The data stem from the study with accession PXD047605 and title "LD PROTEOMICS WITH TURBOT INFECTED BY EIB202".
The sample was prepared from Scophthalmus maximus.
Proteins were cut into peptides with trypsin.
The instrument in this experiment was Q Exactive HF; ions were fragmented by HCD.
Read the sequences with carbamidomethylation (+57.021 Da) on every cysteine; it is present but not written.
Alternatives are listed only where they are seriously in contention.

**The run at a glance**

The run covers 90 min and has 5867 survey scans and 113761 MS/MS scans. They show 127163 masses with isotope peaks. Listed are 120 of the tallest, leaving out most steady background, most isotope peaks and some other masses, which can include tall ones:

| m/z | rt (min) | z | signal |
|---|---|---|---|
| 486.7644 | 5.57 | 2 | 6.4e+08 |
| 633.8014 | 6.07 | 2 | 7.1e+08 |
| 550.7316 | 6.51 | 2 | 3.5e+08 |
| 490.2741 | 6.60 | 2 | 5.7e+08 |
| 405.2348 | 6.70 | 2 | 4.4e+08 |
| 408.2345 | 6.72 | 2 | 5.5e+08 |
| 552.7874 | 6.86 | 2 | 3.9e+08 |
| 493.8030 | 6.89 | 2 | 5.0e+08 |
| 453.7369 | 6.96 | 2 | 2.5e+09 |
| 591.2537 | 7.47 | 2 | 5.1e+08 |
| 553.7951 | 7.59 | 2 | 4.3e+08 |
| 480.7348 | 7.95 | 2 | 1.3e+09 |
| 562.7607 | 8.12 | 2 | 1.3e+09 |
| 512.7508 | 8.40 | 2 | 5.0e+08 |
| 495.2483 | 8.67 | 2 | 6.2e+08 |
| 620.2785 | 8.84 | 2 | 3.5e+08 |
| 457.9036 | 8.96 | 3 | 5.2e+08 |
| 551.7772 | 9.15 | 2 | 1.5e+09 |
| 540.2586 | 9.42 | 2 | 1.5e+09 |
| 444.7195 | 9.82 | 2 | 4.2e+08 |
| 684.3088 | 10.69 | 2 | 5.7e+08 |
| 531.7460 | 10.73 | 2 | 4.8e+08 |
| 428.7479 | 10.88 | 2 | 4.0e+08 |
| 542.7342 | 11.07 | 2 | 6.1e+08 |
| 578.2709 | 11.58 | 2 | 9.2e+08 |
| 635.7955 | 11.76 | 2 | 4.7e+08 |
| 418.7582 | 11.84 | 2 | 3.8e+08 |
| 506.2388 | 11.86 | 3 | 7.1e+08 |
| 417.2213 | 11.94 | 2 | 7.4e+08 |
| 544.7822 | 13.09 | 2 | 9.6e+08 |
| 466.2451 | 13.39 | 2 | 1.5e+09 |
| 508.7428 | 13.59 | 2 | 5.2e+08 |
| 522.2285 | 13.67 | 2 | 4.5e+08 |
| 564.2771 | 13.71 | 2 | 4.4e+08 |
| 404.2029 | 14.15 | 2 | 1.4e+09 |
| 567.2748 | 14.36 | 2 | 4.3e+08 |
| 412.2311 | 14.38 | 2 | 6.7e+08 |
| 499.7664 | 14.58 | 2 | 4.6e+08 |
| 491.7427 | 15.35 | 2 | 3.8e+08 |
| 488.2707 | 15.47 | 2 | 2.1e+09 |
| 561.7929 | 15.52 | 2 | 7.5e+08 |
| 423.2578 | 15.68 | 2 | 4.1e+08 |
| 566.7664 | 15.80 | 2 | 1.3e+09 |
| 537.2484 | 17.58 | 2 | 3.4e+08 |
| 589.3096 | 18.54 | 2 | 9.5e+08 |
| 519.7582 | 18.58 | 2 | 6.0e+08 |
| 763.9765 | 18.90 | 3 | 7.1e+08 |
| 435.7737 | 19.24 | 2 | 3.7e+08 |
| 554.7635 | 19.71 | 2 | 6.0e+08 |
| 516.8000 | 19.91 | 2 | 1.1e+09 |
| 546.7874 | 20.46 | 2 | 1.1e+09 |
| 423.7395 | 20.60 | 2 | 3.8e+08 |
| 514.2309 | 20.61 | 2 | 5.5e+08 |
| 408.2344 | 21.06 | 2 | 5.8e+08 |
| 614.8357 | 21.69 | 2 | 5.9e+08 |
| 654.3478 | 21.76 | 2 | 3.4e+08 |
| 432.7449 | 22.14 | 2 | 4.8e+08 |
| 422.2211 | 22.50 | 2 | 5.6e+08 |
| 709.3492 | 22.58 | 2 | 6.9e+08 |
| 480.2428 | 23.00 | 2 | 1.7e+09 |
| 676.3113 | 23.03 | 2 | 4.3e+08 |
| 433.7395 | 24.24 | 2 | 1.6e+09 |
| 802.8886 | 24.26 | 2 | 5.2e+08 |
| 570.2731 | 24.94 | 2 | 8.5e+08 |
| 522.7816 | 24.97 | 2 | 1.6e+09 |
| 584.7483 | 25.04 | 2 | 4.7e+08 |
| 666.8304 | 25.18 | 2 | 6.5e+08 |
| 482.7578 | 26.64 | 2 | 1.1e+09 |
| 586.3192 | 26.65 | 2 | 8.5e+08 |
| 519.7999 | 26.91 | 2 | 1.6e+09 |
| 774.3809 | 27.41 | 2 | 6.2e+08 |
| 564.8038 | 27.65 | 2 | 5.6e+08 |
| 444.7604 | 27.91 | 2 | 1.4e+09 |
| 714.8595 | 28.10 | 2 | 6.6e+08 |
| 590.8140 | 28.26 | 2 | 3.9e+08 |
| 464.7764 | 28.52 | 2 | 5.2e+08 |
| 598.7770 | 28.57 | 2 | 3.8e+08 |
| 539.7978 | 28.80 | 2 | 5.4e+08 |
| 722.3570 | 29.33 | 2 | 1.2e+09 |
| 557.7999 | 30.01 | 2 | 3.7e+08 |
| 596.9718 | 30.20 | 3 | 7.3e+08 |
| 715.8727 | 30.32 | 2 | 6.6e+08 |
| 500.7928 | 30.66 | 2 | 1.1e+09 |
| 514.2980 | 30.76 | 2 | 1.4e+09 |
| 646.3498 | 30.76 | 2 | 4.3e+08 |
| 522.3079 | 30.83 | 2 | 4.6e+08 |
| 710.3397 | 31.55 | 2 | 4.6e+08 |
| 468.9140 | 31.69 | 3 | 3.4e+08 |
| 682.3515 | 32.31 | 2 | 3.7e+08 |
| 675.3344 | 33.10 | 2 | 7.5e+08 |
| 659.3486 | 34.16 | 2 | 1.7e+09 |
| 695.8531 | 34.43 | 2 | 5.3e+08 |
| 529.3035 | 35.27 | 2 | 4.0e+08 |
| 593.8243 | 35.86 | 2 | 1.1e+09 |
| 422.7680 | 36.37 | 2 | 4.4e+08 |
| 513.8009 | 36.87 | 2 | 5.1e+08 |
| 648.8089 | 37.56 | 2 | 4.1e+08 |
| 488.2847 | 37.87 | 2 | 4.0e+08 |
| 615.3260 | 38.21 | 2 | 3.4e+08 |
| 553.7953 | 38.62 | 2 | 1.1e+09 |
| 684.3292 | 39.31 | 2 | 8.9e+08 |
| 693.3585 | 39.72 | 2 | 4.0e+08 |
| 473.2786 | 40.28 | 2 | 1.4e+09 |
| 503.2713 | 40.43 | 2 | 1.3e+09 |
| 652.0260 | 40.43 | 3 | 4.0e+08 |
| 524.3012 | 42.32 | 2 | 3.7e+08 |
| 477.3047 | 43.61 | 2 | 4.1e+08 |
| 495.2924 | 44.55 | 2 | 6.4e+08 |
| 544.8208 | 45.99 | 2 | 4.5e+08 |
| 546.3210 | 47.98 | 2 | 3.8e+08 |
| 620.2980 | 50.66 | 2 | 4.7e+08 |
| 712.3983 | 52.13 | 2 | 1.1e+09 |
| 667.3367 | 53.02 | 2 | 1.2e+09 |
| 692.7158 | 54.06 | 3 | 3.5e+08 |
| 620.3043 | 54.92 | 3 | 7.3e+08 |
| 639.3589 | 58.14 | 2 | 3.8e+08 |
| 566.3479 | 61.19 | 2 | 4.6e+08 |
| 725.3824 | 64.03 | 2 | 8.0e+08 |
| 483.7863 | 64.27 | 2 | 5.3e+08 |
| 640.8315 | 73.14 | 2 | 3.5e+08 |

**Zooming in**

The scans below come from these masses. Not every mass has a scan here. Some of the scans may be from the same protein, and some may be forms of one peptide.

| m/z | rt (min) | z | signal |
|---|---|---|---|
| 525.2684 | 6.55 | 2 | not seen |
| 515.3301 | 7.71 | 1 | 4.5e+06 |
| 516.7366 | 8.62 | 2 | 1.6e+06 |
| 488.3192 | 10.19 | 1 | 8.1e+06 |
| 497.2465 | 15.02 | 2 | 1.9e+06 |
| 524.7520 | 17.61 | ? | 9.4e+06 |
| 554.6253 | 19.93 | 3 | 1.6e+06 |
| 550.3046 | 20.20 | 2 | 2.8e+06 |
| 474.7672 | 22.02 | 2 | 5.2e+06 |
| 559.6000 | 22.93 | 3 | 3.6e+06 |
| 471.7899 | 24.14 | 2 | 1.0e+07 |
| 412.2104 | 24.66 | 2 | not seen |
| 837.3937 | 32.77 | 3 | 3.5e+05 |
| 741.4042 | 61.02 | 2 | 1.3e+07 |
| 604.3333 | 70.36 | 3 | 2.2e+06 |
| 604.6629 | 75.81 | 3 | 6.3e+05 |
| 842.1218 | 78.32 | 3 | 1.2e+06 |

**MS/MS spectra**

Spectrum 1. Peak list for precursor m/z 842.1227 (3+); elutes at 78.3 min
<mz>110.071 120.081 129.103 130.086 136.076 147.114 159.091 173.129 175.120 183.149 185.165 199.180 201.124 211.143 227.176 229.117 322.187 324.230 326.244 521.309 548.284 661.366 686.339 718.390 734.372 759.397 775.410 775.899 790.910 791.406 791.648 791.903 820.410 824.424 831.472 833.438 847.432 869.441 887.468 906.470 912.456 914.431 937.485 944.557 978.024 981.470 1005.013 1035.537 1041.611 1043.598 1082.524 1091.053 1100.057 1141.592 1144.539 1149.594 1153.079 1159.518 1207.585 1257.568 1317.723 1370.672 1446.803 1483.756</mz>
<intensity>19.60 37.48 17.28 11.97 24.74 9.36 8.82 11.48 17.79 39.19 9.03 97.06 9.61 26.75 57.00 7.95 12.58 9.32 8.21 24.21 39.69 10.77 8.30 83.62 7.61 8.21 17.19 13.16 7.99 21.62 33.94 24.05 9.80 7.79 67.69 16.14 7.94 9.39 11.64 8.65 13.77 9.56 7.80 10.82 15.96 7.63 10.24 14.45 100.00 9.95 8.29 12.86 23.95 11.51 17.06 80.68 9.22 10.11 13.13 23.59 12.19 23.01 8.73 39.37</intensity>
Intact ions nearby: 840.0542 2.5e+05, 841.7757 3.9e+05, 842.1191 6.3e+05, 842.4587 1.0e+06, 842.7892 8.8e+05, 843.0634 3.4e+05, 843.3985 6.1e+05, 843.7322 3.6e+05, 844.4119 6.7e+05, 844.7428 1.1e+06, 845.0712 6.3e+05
Interpretation: LIVEDGSLNHEYLPILGLPEFR [99%]
Ions assigned:
m/z 175.12: y1
m/z 322.19: y2
m/z 548.28: y4
m/z 661.37: y5
m/z 718.39: y6
m/z 831.47: y7
m/z 944.56: y8
m/z 1041.61: y9
m/z 521.31: y9^2+
m/z 1446.80: y12
m/z 978.02: y17^2+
m/z 1035.54: y18^2+
m/z 1100.06: y19^2+
m/z 1149.59: y20^2+
m/z 227.18: b2
m/z 326.24: b3
m/z 1207.59: b11
m/z 1370.67: b12
m/z 1483.76: b13
m/z 790.91: b14^2+
m/z 1091.05: y19-18^2+
m/z 199.18: a2
m/z 173.13: int. SL-28
m/z 183.15: int. LP-28
m/z 201.12: int. SL
m/z 211.14: int. LP
m/z 229.12: int. VE
m/z 324.23: int. LPI
m/z 110.07: immonium H
m/z 120.08: immonium F
m/z 136.08: immonium Y

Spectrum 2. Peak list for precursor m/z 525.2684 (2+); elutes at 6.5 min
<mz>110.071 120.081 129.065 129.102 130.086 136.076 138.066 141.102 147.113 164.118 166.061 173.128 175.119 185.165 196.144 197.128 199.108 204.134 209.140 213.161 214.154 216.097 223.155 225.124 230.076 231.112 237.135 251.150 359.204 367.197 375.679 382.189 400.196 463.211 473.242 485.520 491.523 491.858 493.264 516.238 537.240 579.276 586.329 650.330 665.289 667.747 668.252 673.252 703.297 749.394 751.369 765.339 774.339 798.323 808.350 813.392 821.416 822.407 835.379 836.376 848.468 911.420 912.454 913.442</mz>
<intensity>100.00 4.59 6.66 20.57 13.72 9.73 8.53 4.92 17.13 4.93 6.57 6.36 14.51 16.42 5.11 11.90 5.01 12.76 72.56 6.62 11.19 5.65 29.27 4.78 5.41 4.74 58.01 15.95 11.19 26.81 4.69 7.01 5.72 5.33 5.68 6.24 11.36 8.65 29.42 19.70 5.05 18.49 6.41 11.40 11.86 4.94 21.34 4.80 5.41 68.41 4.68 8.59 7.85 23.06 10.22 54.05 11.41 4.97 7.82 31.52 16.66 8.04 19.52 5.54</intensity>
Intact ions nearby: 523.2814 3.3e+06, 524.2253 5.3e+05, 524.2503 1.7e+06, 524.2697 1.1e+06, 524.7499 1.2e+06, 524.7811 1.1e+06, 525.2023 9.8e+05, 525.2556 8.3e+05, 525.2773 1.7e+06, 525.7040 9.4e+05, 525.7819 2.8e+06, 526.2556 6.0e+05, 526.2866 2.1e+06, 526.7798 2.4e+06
Interpretation: HVYLM(+15.99)ASGR [90%]
Ions assigned:
m/z 175.12: y1
m/z 537.24: y5
m/z 650.33: y6
m/z 813.39: y7
m/z 912.45: y8
m/z 237.14: b2
m/z 400.20: b3
m/z 586.33: y6-64
m/z 749.39: y7-64
m/z 382.19: b3-18
m/z 209.14: a2
m/z 493.26: parent-64^2+
m/z 216.10: int. ASG
m/z 110.07: immonium H
m/z 136.08: immonium Y

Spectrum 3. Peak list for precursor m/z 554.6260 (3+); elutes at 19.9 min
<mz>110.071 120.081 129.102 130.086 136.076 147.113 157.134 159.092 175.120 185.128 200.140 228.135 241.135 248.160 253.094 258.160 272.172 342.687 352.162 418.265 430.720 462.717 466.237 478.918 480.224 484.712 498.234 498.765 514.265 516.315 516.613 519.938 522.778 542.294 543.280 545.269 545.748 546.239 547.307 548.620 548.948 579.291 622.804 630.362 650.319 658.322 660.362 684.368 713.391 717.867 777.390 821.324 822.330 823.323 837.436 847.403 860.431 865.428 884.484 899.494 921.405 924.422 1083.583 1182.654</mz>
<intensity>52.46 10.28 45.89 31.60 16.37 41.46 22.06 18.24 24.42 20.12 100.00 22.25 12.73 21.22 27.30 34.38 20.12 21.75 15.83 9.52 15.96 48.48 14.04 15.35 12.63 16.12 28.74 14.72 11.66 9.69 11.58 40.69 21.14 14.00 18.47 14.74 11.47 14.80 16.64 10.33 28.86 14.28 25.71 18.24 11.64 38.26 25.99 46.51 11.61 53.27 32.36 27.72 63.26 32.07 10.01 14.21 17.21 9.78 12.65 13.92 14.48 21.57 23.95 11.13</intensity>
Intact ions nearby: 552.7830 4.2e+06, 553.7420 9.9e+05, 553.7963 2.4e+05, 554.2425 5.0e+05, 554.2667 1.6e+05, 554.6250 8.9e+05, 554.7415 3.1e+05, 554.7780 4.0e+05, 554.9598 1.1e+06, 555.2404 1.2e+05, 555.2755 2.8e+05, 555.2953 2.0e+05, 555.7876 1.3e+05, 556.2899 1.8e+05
Interpretation: NIDHVAQSIHEAVTK [99%]
Ions assigned:
m/z 147.11: y1
m/z 248.16: y2
m/z 418.27: y4
m/z 547.31: y5
m/z 684.37: y6
m/z 342.69: y6^2+
m/z 884.48: y8
m/z 1083.58: y10
m/z 542.29: y10^2+
m/z 1182.65: y11
m/z 660.36: y12^2+
m/z 717.87: y13^2+
m/z 478.92: y13^3+
m/z 516.61: y14^3+
m/z 228.14: b2
m/z 480.22: b4
m/z 579.29: b5
m/z 650.32: b6
m/z 865.43: b8
m/z 622.80: b11^2+
m/z 658.32: b12^2+
m/z 129.10: y1-18
m/z 130.09: y1-17
m/z 847.40: b8-18
m/z 200.14: a2
m/z 548.62: parent-18^3+
m/z 548.95: parent-17^3+
m/z 253.09: int. DH
m/z 352.16: int. DHV
m/z 110.07: immonium H

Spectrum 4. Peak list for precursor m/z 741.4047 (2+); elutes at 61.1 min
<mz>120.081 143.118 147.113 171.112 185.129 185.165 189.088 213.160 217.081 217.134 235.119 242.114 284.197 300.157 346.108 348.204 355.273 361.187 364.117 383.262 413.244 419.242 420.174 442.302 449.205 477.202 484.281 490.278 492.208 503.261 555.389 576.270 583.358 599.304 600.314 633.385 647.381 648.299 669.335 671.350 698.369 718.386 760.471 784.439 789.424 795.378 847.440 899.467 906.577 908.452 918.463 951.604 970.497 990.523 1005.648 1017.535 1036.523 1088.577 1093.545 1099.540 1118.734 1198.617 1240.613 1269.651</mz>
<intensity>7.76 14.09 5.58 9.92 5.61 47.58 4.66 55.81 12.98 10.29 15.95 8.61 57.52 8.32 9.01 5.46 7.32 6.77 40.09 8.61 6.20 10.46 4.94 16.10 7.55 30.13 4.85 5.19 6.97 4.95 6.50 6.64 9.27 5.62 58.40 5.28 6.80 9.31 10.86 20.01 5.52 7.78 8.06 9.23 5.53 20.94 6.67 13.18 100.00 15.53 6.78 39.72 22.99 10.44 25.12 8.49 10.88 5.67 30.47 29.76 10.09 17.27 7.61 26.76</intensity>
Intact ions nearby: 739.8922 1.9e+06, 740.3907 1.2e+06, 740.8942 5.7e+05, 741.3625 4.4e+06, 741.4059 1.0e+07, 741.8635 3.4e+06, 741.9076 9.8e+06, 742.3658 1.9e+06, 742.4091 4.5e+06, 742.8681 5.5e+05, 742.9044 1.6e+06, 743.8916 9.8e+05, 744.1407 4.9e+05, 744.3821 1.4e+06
Interpretation: TDEGQPWILPVVK [75%]
Ions assigned:
m/z 147.11: y1
m/z 442.30: y4
m/z 555.39: y5
m/z 951.60: y8
m/z 217.08: b2
m/z 189.09: a2

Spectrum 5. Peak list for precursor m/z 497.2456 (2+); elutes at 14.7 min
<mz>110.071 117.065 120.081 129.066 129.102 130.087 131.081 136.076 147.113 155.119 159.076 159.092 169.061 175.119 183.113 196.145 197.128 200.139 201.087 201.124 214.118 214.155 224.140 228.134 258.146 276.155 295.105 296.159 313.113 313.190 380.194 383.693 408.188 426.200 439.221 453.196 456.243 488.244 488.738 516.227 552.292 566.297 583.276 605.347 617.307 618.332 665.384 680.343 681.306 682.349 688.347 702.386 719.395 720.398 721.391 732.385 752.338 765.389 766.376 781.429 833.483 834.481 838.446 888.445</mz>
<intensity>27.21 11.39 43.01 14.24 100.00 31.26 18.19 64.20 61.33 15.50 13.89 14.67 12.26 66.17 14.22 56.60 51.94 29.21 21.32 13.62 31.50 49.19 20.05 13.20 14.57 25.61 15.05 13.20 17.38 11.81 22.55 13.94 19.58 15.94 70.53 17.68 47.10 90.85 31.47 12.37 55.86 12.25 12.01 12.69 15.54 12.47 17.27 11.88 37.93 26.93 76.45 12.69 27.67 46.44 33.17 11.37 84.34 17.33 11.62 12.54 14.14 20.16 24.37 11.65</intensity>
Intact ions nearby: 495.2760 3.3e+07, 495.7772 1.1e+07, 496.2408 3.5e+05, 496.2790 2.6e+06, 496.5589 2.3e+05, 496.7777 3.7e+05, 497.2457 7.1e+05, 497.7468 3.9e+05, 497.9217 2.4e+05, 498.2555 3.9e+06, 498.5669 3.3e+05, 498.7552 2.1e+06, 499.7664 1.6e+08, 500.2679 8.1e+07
Interpretation: QIAEVM(+15.99)MR [60%]; alternatively QIAEVMM(+15.99)R [40%]
The doubt is over which residue is modified.
Ions assigned under the best match:
m/z 175.12: y1
m/z 453.20: y3
m/z 681.31: y5
m/z 752.34: y6
m/z 313.19: b3
m/z 688.35: b6
m/z 617.31: y5-64
m/z 224.14: b2-18
m/z 296.16: b3-17
m/z 214.16: a2
m/z 488.24: parent-18^2+
m/z 488.74: parent-17^2+

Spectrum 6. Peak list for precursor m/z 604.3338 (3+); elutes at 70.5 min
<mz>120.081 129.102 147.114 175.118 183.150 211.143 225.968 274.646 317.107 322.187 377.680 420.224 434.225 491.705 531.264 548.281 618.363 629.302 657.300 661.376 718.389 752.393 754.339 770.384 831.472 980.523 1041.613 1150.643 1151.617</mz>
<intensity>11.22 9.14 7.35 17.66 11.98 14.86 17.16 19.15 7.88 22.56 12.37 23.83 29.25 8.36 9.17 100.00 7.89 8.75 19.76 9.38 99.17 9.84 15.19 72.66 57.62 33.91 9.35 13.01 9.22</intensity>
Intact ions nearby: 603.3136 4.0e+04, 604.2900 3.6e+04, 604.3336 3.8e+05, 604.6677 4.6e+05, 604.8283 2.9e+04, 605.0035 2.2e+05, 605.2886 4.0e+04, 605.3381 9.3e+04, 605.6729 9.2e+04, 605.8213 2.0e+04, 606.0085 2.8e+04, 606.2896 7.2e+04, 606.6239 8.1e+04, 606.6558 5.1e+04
Relative to scan 1, the neutral mass is about 713.37 Da lighter. Shared peaks include that scan's y1, y2, y4, y5, y6, y7 and y9. Moved by the same mass, divided by the ion's charge: scan 1's b12 to 657.30 (b5 here), b13 to 770.38 (b6 here), b14^2+ to 434.23 (b7^2+ here).
Interpretation: LNHEYLPILGLPEFR [99%]
Ions assigned:
m/z 175.12: y1
m/z 322.19: y2
m/z 548.28: y4
m/z 274.65: y4^2+
m/z 661.38: y5
m/z 718.39: y6
m/z 831.47: y7
m/z 1041.61: y9
m/z 657.30: b5
m/z 770.38: b6
m/z 434.23: b7^2+
m/z 980.52: b8
m/z 629.30: a5
m/z 183.15: int. LP-28
m/z 211.14: int. LP
m/z 120.08: immonium F

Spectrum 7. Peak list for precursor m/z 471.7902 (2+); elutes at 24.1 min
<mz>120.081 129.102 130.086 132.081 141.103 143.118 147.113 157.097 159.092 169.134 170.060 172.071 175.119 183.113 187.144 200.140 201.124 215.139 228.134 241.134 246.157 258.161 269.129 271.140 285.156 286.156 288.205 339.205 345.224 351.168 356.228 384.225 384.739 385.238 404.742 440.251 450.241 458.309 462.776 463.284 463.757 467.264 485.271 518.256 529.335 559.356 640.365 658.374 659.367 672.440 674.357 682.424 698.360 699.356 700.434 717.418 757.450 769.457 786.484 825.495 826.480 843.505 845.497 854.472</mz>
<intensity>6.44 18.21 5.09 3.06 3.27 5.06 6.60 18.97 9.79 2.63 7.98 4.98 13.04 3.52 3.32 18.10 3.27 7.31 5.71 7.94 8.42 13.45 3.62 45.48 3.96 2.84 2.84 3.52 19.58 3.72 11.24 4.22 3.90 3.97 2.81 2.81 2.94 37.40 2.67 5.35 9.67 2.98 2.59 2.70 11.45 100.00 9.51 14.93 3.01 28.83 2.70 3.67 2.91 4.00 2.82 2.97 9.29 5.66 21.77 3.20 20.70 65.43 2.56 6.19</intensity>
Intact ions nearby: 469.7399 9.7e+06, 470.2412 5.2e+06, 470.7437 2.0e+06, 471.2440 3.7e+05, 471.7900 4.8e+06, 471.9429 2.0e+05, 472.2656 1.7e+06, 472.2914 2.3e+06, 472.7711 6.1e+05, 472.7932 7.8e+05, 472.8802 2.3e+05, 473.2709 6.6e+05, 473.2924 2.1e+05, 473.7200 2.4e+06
Interpretation: VGNLTIVAR [99%]
Ions assigned:
m/z 175.12: y1
m/z 246.16: y2
m/z 345.22: y3
m/z 458.31: y4
m/z 559.36: y5
m/z 672.44: y6
m/z 786.48: y7
m/z 843.51: y8
m/z 157.10: b2
m/z 271.14: b3
m/z 384.23: b4
m/z 485.27: b5
m/z 769.46: y7-17
m/z 384.74: y7-18^2+
m/z 825.50: y8-18
m/z 826.48: y8-17
m/z 467.26: b5-18
m/z 129.10: a2
m/z 356.23: a4
m/z 172.07: int. GN
m/z 187.14: int. LT-28
m/z 200.14: int. NL-28
m/z 215.14: int. LT
m/z 228.13: int. NL
m/z 285.16: int. GNL

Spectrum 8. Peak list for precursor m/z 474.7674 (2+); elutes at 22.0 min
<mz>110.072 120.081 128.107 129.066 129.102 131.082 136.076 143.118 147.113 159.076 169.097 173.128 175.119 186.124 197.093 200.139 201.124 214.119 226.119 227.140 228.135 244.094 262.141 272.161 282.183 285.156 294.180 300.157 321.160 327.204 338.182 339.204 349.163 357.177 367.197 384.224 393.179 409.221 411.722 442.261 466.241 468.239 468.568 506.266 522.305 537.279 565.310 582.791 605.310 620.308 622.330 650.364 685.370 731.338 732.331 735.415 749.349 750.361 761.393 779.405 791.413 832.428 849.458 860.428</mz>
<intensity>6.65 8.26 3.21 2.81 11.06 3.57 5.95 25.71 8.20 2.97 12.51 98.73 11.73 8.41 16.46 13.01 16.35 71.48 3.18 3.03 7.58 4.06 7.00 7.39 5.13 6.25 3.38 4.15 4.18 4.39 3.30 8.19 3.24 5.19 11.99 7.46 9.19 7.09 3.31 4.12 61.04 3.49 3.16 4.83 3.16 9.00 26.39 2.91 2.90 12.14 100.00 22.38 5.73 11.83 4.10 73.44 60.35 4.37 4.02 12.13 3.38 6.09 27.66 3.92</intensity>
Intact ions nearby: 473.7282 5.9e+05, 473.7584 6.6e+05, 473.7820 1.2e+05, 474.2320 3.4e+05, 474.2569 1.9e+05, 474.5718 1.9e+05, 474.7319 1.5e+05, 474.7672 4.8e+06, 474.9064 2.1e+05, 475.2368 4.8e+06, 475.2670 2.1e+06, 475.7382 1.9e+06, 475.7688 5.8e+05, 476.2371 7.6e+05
Interpretation: VNLGVGAYR [99%]
Ions assigned:
m/z 175.12: y1
m/z 338.18: y2
m/z 409.22: y3
m/z 466.24: y4
m/z 565.31: y5
m/z 622.33: y6
m/z 735.42: y7
m/z 849.46: y8
m/z 214.12: b2
m/z 327.20: b3
m/z 384.22: b4
m/z 605.31: y6-17
m/z 832.43: y8-17
m/z 197.09: b2-17
m/z 367.20: b4-17
m/z 522.31: b6-18
m/z 186.12: a2
m/z 129.07: int. GA
m/z 200.14: int. NL-28
m/z 228.14: int. NL
m/z 285.16: int. NLG
m/z 136.08: immonium Y
Probably mixed in: SIENLMDK [z=2] - y1 147.11, b2 201.12, y2 262.14, y3 393.18, y4 506.27, y5 620.31, y6 749.35

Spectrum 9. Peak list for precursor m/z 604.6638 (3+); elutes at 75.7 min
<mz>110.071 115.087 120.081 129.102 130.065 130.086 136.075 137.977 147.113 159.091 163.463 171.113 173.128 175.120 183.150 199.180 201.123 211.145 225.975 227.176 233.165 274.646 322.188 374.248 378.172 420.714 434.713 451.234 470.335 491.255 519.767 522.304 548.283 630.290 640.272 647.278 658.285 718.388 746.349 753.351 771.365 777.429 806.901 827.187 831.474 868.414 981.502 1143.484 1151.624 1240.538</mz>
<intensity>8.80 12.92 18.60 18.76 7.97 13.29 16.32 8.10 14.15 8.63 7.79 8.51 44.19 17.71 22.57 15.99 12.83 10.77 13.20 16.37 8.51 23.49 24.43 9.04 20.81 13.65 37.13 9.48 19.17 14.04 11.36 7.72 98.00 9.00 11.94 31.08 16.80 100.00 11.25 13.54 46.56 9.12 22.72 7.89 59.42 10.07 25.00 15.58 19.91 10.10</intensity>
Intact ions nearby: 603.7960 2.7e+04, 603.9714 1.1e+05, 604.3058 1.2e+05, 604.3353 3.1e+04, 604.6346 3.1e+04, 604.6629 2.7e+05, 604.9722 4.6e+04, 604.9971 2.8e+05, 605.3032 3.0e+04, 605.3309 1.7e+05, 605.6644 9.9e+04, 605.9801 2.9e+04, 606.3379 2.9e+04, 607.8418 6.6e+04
Against scan 6, this peptide measures about 0.99 Da heavier. Recurring here: scan 6's y1, y2, y4, y4^2+, y6 and y7. Moved by the same mass, divided by the ion's charge: scan 6's b5 to 658.29, b6 to 771.37, b7^2+ to 434.71, b8 to 981.50.
Interpretation: LN(+0.98)HEYLPILGLPEFR [90%]
Ions assigned:
m/z 175.12: y1
m/z 322.19: y2
m/z 451.23: y3
m/z 548.28: y4
m/z 274.65: y4^2+
m/z 718.39: y6
m/z 831.47: y7
m/z 658.29: b5
m/z 771.37: b6
m/z 868.41: b7
m/z 434.71: b7^2+
m/z 981.50: b8
m/z 491.26: b8^2+
m/z 1151.62: b10
m/z 640.27: b5-18
m/z 753.35: b6-18
m/z 201.12: a2
m/z 630.29: a5
m/z 171.11: int. LG
m/z 183.15: int. LP-28
m/z 199.18: int. IL-28
m/z 211.15: int. LP
m/z 227.18: int. IL
m/z 110.07: immonium H
m/z 120.08: immonium F
m/z 136.08: immonium Y

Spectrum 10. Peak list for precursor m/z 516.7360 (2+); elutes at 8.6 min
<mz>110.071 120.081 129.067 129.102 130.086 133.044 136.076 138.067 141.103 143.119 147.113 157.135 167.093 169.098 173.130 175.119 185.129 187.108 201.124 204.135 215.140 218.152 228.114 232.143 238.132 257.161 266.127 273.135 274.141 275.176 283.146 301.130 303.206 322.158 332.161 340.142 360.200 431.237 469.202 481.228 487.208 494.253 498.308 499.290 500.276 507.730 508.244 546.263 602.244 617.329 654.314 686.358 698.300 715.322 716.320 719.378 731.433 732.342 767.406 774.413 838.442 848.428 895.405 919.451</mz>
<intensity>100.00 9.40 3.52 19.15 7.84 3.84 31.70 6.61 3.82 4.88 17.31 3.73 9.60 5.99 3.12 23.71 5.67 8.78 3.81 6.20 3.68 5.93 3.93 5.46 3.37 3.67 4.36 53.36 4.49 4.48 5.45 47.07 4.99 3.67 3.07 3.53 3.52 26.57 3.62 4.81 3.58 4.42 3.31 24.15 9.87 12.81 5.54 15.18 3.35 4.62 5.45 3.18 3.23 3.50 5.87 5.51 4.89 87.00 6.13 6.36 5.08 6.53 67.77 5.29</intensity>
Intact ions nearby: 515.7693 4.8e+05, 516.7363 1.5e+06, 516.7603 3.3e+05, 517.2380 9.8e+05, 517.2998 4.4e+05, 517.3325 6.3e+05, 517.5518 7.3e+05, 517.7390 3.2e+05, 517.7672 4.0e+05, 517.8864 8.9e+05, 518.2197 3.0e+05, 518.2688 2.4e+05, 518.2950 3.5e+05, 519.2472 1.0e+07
Interpretation: HYWDAANR [99%]
Ions assigned:
m/z 175.12: y1
m/z 360.20: y3
m/z 431.24: y4
m/z 546.26: y5
m/z 732.34: y6
m/z 895.41: y7
m/z 301.13: b2
m/z 487.21: b3
m/z 715.32: y6-17
m/z 469.20: b3-18
m/z 273.14: a2
m/z 507.73: parent-18^2+
m/z 110.07: immonium H
m/z 136.08: immonium Y

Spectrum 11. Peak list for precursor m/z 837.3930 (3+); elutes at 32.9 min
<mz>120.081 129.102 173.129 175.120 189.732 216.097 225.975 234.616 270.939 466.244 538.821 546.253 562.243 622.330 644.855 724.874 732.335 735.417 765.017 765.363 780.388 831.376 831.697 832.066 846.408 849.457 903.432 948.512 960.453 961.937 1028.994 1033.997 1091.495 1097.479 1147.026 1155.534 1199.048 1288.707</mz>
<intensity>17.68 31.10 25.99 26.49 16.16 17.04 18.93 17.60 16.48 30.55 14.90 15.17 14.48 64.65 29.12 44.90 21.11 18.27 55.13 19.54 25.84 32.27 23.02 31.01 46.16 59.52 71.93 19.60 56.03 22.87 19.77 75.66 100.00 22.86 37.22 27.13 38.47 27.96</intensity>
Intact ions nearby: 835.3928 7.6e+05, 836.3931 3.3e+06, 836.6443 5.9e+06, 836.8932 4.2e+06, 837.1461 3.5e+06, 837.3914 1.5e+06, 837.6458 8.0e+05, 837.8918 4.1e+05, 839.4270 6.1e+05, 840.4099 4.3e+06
Compared with scan 8, the neutral mass is about 1561.64 Da heavier. Shared peaks include that scan's y1, y4, y6, y7 and y8.
Interpretation: LSQDFNNDQCPDKVNLGVGAYR [99%]
Ions assigned:
m/z 175.12: y1
m/z 466.24: y4
m/z 622.33: y6
m/z 735.42: y7
m/z 849.46: y8
m/z 948.51: y9
m/z 538.82: y10^2+
m/z 1288.71: y12
m/z 644.86: y12^2+
m/z 724.87: y13^2+
m/z 846.41: y15^2+
m/z 903.43: y16^2+
m/z 960.45: y17^2+
m/z 1034.00: y18^2+
m/z 1091.50: y19^2+
m/z 1155.53: y20^2+
m/z 1199.05: y21^2+
m/z 831.38: b14^2+
m/z 780.39: y14-17^2+
m/z 1147.03: y20-17^2+
m/z 173.13: a2
m/z 216.10: int. SQ
m/z 120.08: immonium F

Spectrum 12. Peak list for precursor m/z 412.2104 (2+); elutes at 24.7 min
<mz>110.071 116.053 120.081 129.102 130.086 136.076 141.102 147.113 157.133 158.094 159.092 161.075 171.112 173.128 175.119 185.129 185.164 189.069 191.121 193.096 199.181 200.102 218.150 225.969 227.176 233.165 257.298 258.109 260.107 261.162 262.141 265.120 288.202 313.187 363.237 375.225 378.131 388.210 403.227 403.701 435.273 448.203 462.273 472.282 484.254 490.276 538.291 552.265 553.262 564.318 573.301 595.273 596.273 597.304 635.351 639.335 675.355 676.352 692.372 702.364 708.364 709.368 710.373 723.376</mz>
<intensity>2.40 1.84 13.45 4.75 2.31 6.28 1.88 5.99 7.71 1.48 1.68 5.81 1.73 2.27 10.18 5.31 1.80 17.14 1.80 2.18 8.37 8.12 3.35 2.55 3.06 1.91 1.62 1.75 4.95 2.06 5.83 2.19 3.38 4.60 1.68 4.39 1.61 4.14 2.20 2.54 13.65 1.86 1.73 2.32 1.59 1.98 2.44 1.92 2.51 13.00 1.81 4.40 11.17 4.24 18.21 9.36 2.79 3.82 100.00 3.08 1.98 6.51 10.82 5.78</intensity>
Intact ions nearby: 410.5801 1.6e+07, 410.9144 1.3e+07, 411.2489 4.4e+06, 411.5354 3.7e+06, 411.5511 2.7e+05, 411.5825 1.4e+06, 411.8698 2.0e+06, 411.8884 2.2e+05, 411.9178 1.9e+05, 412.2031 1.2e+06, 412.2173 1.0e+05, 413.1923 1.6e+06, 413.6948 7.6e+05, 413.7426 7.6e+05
Interpretation: MGAEFLR [99%]
Ions assigned:
m/z 175.12: y1
m/z 288.20: y2
m/z 435.27: y3
m/z 564.32: y4
m/z 635.35: y5
m/z 692.37: y6
m/z 189.07: b2
m/z 260.11: b3
m/z 158.09: y1-17
m/z 161.08: a2
m/z 403.70: parent-17^2+
m/z 258.11: int. GAE
m/z 120.08: immonium F

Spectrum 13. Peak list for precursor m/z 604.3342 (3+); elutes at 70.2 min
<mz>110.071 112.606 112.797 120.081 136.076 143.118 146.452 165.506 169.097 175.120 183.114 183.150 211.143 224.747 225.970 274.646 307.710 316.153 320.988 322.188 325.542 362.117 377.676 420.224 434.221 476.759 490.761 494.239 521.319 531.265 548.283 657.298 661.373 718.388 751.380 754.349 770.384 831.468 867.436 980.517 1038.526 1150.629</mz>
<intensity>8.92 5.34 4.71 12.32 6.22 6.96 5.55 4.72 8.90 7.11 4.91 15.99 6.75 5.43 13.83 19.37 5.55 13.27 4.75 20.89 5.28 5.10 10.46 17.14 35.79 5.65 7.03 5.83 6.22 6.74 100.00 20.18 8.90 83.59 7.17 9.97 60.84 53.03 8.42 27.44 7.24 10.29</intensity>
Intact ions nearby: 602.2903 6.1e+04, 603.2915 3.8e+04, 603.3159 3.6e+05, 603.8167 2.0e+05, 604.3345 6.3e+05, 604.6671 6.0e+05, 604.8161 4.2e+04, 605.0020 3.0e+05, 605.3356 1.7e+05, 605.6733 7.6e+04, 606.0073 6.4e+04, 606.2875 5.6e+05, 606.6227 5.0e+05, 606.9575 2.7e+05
Same precursor as scan 6 and at about the same time. The peaks in common include scan 6's b8, y1, y2, y4, y4^2+, y5, y6 and y7.
Interpretation: LNHEYLPILGLPEFR [99%]
Ions assigned:
m/z 175.12: y1
m/z 322.19: y2
m/z 548.28: y4
m/z 274.65: y4^2+
m/z 661.37: y5
m/z 718.39: y6
m/z 831.47: y7
m/z 521.32: y9^2+
m/z 494.24: b4
m/z 657.30: b5
m/z 770.38: b6
m/z 867.44: b7
m/z 434.22: b7^2+
m/z 980.52: b8
m/z 490.76: b8^2+
m/z 1150.63: b10
m/z 531.27: y4-17
m/z 183.15: int. LP-28
m/z 211.14: int. LP
m/z 110.07: immonium H
m/z 120.08: immonium F
m/z 136.08: immonium Y

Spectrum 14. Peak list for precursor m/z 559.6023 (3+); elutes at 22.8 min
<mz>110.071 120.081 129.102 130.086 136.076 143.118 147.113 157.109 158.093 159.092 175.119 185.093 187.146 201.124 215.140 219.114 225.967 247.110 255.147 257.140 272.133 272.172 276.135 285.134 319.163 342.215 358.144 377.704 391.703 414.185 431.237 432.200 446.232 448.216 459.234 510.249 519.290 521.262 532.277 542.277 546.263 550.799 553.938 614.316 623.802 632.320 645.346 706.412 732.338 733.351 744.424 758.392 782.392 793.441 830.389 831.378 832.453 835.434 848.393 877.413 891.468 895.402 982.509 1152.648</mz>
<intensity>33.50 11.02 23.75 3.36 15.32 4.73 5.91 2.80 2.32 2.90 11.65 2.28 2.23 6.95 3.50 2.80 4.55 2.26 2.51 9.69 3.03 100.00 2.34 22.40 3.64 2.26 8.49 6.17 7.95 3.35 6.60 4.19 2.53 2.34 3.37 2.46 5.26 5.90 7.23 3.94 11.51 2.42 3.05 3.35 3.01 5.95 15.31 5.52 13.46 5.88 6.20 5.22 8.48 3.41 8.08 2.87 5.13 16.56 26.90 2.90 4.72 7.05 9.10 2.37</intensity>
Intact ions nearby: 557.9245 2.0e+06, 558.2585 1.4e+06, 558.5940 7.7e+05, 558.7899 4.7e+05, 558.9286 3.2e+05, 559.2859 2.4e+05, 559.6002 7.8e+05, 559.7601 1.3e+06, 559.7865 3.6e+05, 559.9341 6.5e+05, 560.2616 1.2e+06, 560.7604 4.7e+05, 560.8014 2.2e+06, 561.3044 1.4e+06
Compared with scan 10, this peptide measures about 644.33 Da heavier. The peaks in common include that scan's y1, y4, y5, y6 and y7.
Interpretation: DIRPYHYWDAANR [95%]
Ions assigned:
m/z 175.12: y1
m/z 431.24: y4
m/z 546.26: y5
m/z 732.34: y6
m/z 895.40: y7
m/z 521.26: y12^3+
m/z 645.35: b5
m/z 782.39: b6
m/z 391.70: b6^2+
m/z 157.11: y1-18
m/z 158.09: y1-17
m/z 272.13: y2-17
m/z 877.41: y7-18
m/z 201.12: a2
m/z 553.94: parent-17^3+
m/z 110.07: immonium H
m/z 136.08: immonium Y
m/z 159.09: immonium W
Probably mixed in: HFFTVTDPR [z=2] - y2 272.17, b2 285.13, b3 432.20, b5 632.32, y7 835.43, b7 848.39

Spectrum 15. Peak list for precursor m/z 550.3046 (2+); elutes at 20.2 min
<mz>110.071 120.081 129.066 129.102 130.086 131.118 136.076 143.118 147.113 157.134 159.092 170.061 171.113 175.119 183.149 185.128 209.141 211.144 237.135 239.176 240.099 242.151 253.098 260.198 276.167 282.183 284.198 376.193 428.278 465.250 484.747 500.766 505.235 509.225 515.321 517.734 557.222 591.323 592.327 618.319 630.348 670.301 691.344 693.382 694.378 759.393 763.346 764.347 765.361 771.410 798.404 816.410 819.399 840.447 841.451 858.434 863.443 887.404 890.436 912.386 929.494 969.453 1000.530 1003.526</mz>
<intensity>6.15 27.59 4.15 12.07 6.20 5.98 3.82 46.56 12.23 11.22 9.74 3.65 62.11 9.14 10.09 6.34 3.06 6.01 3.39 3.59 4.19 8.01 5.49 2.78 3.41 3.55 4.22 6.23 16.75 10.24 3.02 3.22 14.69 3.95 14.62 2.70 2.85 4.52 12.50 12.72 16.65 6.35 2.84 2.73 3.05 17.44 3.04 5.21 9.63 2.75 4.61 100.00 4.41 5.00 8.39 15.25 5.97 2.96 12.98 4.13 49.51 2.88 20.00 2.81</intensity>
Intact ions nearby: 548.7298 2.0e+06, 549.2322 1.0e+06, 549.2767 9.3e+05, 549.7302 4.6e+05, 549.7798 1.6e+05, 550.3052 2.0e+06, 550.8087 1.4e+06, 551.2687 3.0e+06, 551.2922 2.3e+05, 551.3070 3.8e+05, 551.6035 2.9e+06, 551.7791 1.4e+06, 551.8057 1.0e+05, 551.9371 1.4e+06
Interpretation: VALGEDSPAIK [99%]
Ions assigned:
m/z 147.11: y1
m/z 260.20: y2
m/z 515.32: y5
m/z 630.35: y6
m/z 759.39: y7
m/z 816.41: y8
m/z 929.49: y9
m/z 465.25: y9^2+
m/z 1000.53: y10
m/z 500.77: y10^2+
m/z 171.11: b2
m/z 284.20: b3
m/z 129.10: y1-18
m/z 130.09: y1-17
m/z 798.40: y8-18
m/z 143.12: a2
m/z 157.13: int. AL-28
m/z 185.13: int. AL
m/z 242.15: int. ALG
m/z 282.18: int. PAI

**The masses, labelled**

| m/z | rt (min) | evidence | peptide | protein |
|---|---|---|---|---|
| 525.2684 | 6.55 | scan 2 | HVYLM(+15.99)ASGR | a variant or close relative of Aspartate aminotransferase (A0A6A4S5B4) |
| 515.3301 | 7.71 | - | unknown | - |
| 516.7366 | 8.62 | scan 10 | HYWDAANR | a variant or close relative of Aspartate aminotransferase (A0A6A4S5B4) |
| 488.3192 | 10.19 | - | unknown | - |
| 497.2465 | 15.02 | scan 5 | QIAEVM(+15.99)MR (site uncertain) | Aspartate aminotransferase (A0A6A4S5B4) |
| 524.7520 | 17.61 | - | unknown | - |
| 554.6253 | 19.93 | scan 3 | NIDHVAQSIHEAVTK | a variant or close relative of Aspartate aminotransferase (A0A6A4S5B4) |
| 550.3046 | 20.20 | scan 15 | VALGEDSPAIK | a variant or close relative of Aspartate aminotransferase (A0A6A4S5B4) |
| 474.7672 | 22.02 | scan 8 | VNLGVGAYR | Aspartate aminotransferase (A0A6A4S5B4) |
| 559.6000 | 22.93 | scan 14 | DIRPYHYWDAANR | a variant or close relative of Aspartate aminotransferase (A0A6A4S5B4) |
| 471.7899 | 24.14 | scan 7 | VGNLTIVAR | Aspartate aminotransferase (A0A6A4S5B4) |
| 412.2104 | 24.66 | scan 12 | MGAEFLR | Aspartate aminotransferase (A0A6A4S5B4) |
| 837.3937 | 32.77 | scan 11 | LSQDFNNDQCPDKVNLGVGAYR | Aspartate aminotransferase (A0A6A4S5B4) |
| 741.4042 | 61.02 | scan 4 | TDEGQPWILPVVK (uncertain) | Aspartate aminotransferase (A0A6A4S5B4), if the peptide is right |
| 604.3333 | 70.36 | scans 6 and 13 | LNHEYLPILGLPEFR | Aspartate aminotransferase (A0A6A4S5B4) |
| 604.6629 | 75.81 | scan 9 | LN(+0.98)HEYLPILGLPEFR | Aspartate aminotransferase (A0A6A4S5B4) |
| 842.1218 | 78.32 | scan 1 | LIVEDGSLNHEYLPILGLPEFR | a variant or close relative of Aspartate aminotransferase (A0A6A4S5B4) |

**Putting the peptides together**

- Scans 1, 2, 3, 5, 6, 7, 8, 9, 10, 11, 12, 13, 14 and 15: 12 peptides of Aspartate aminotransferase (F2P81_020206, A0A6A4S5B4) or of its close relatives. Scan 4 may belong here too.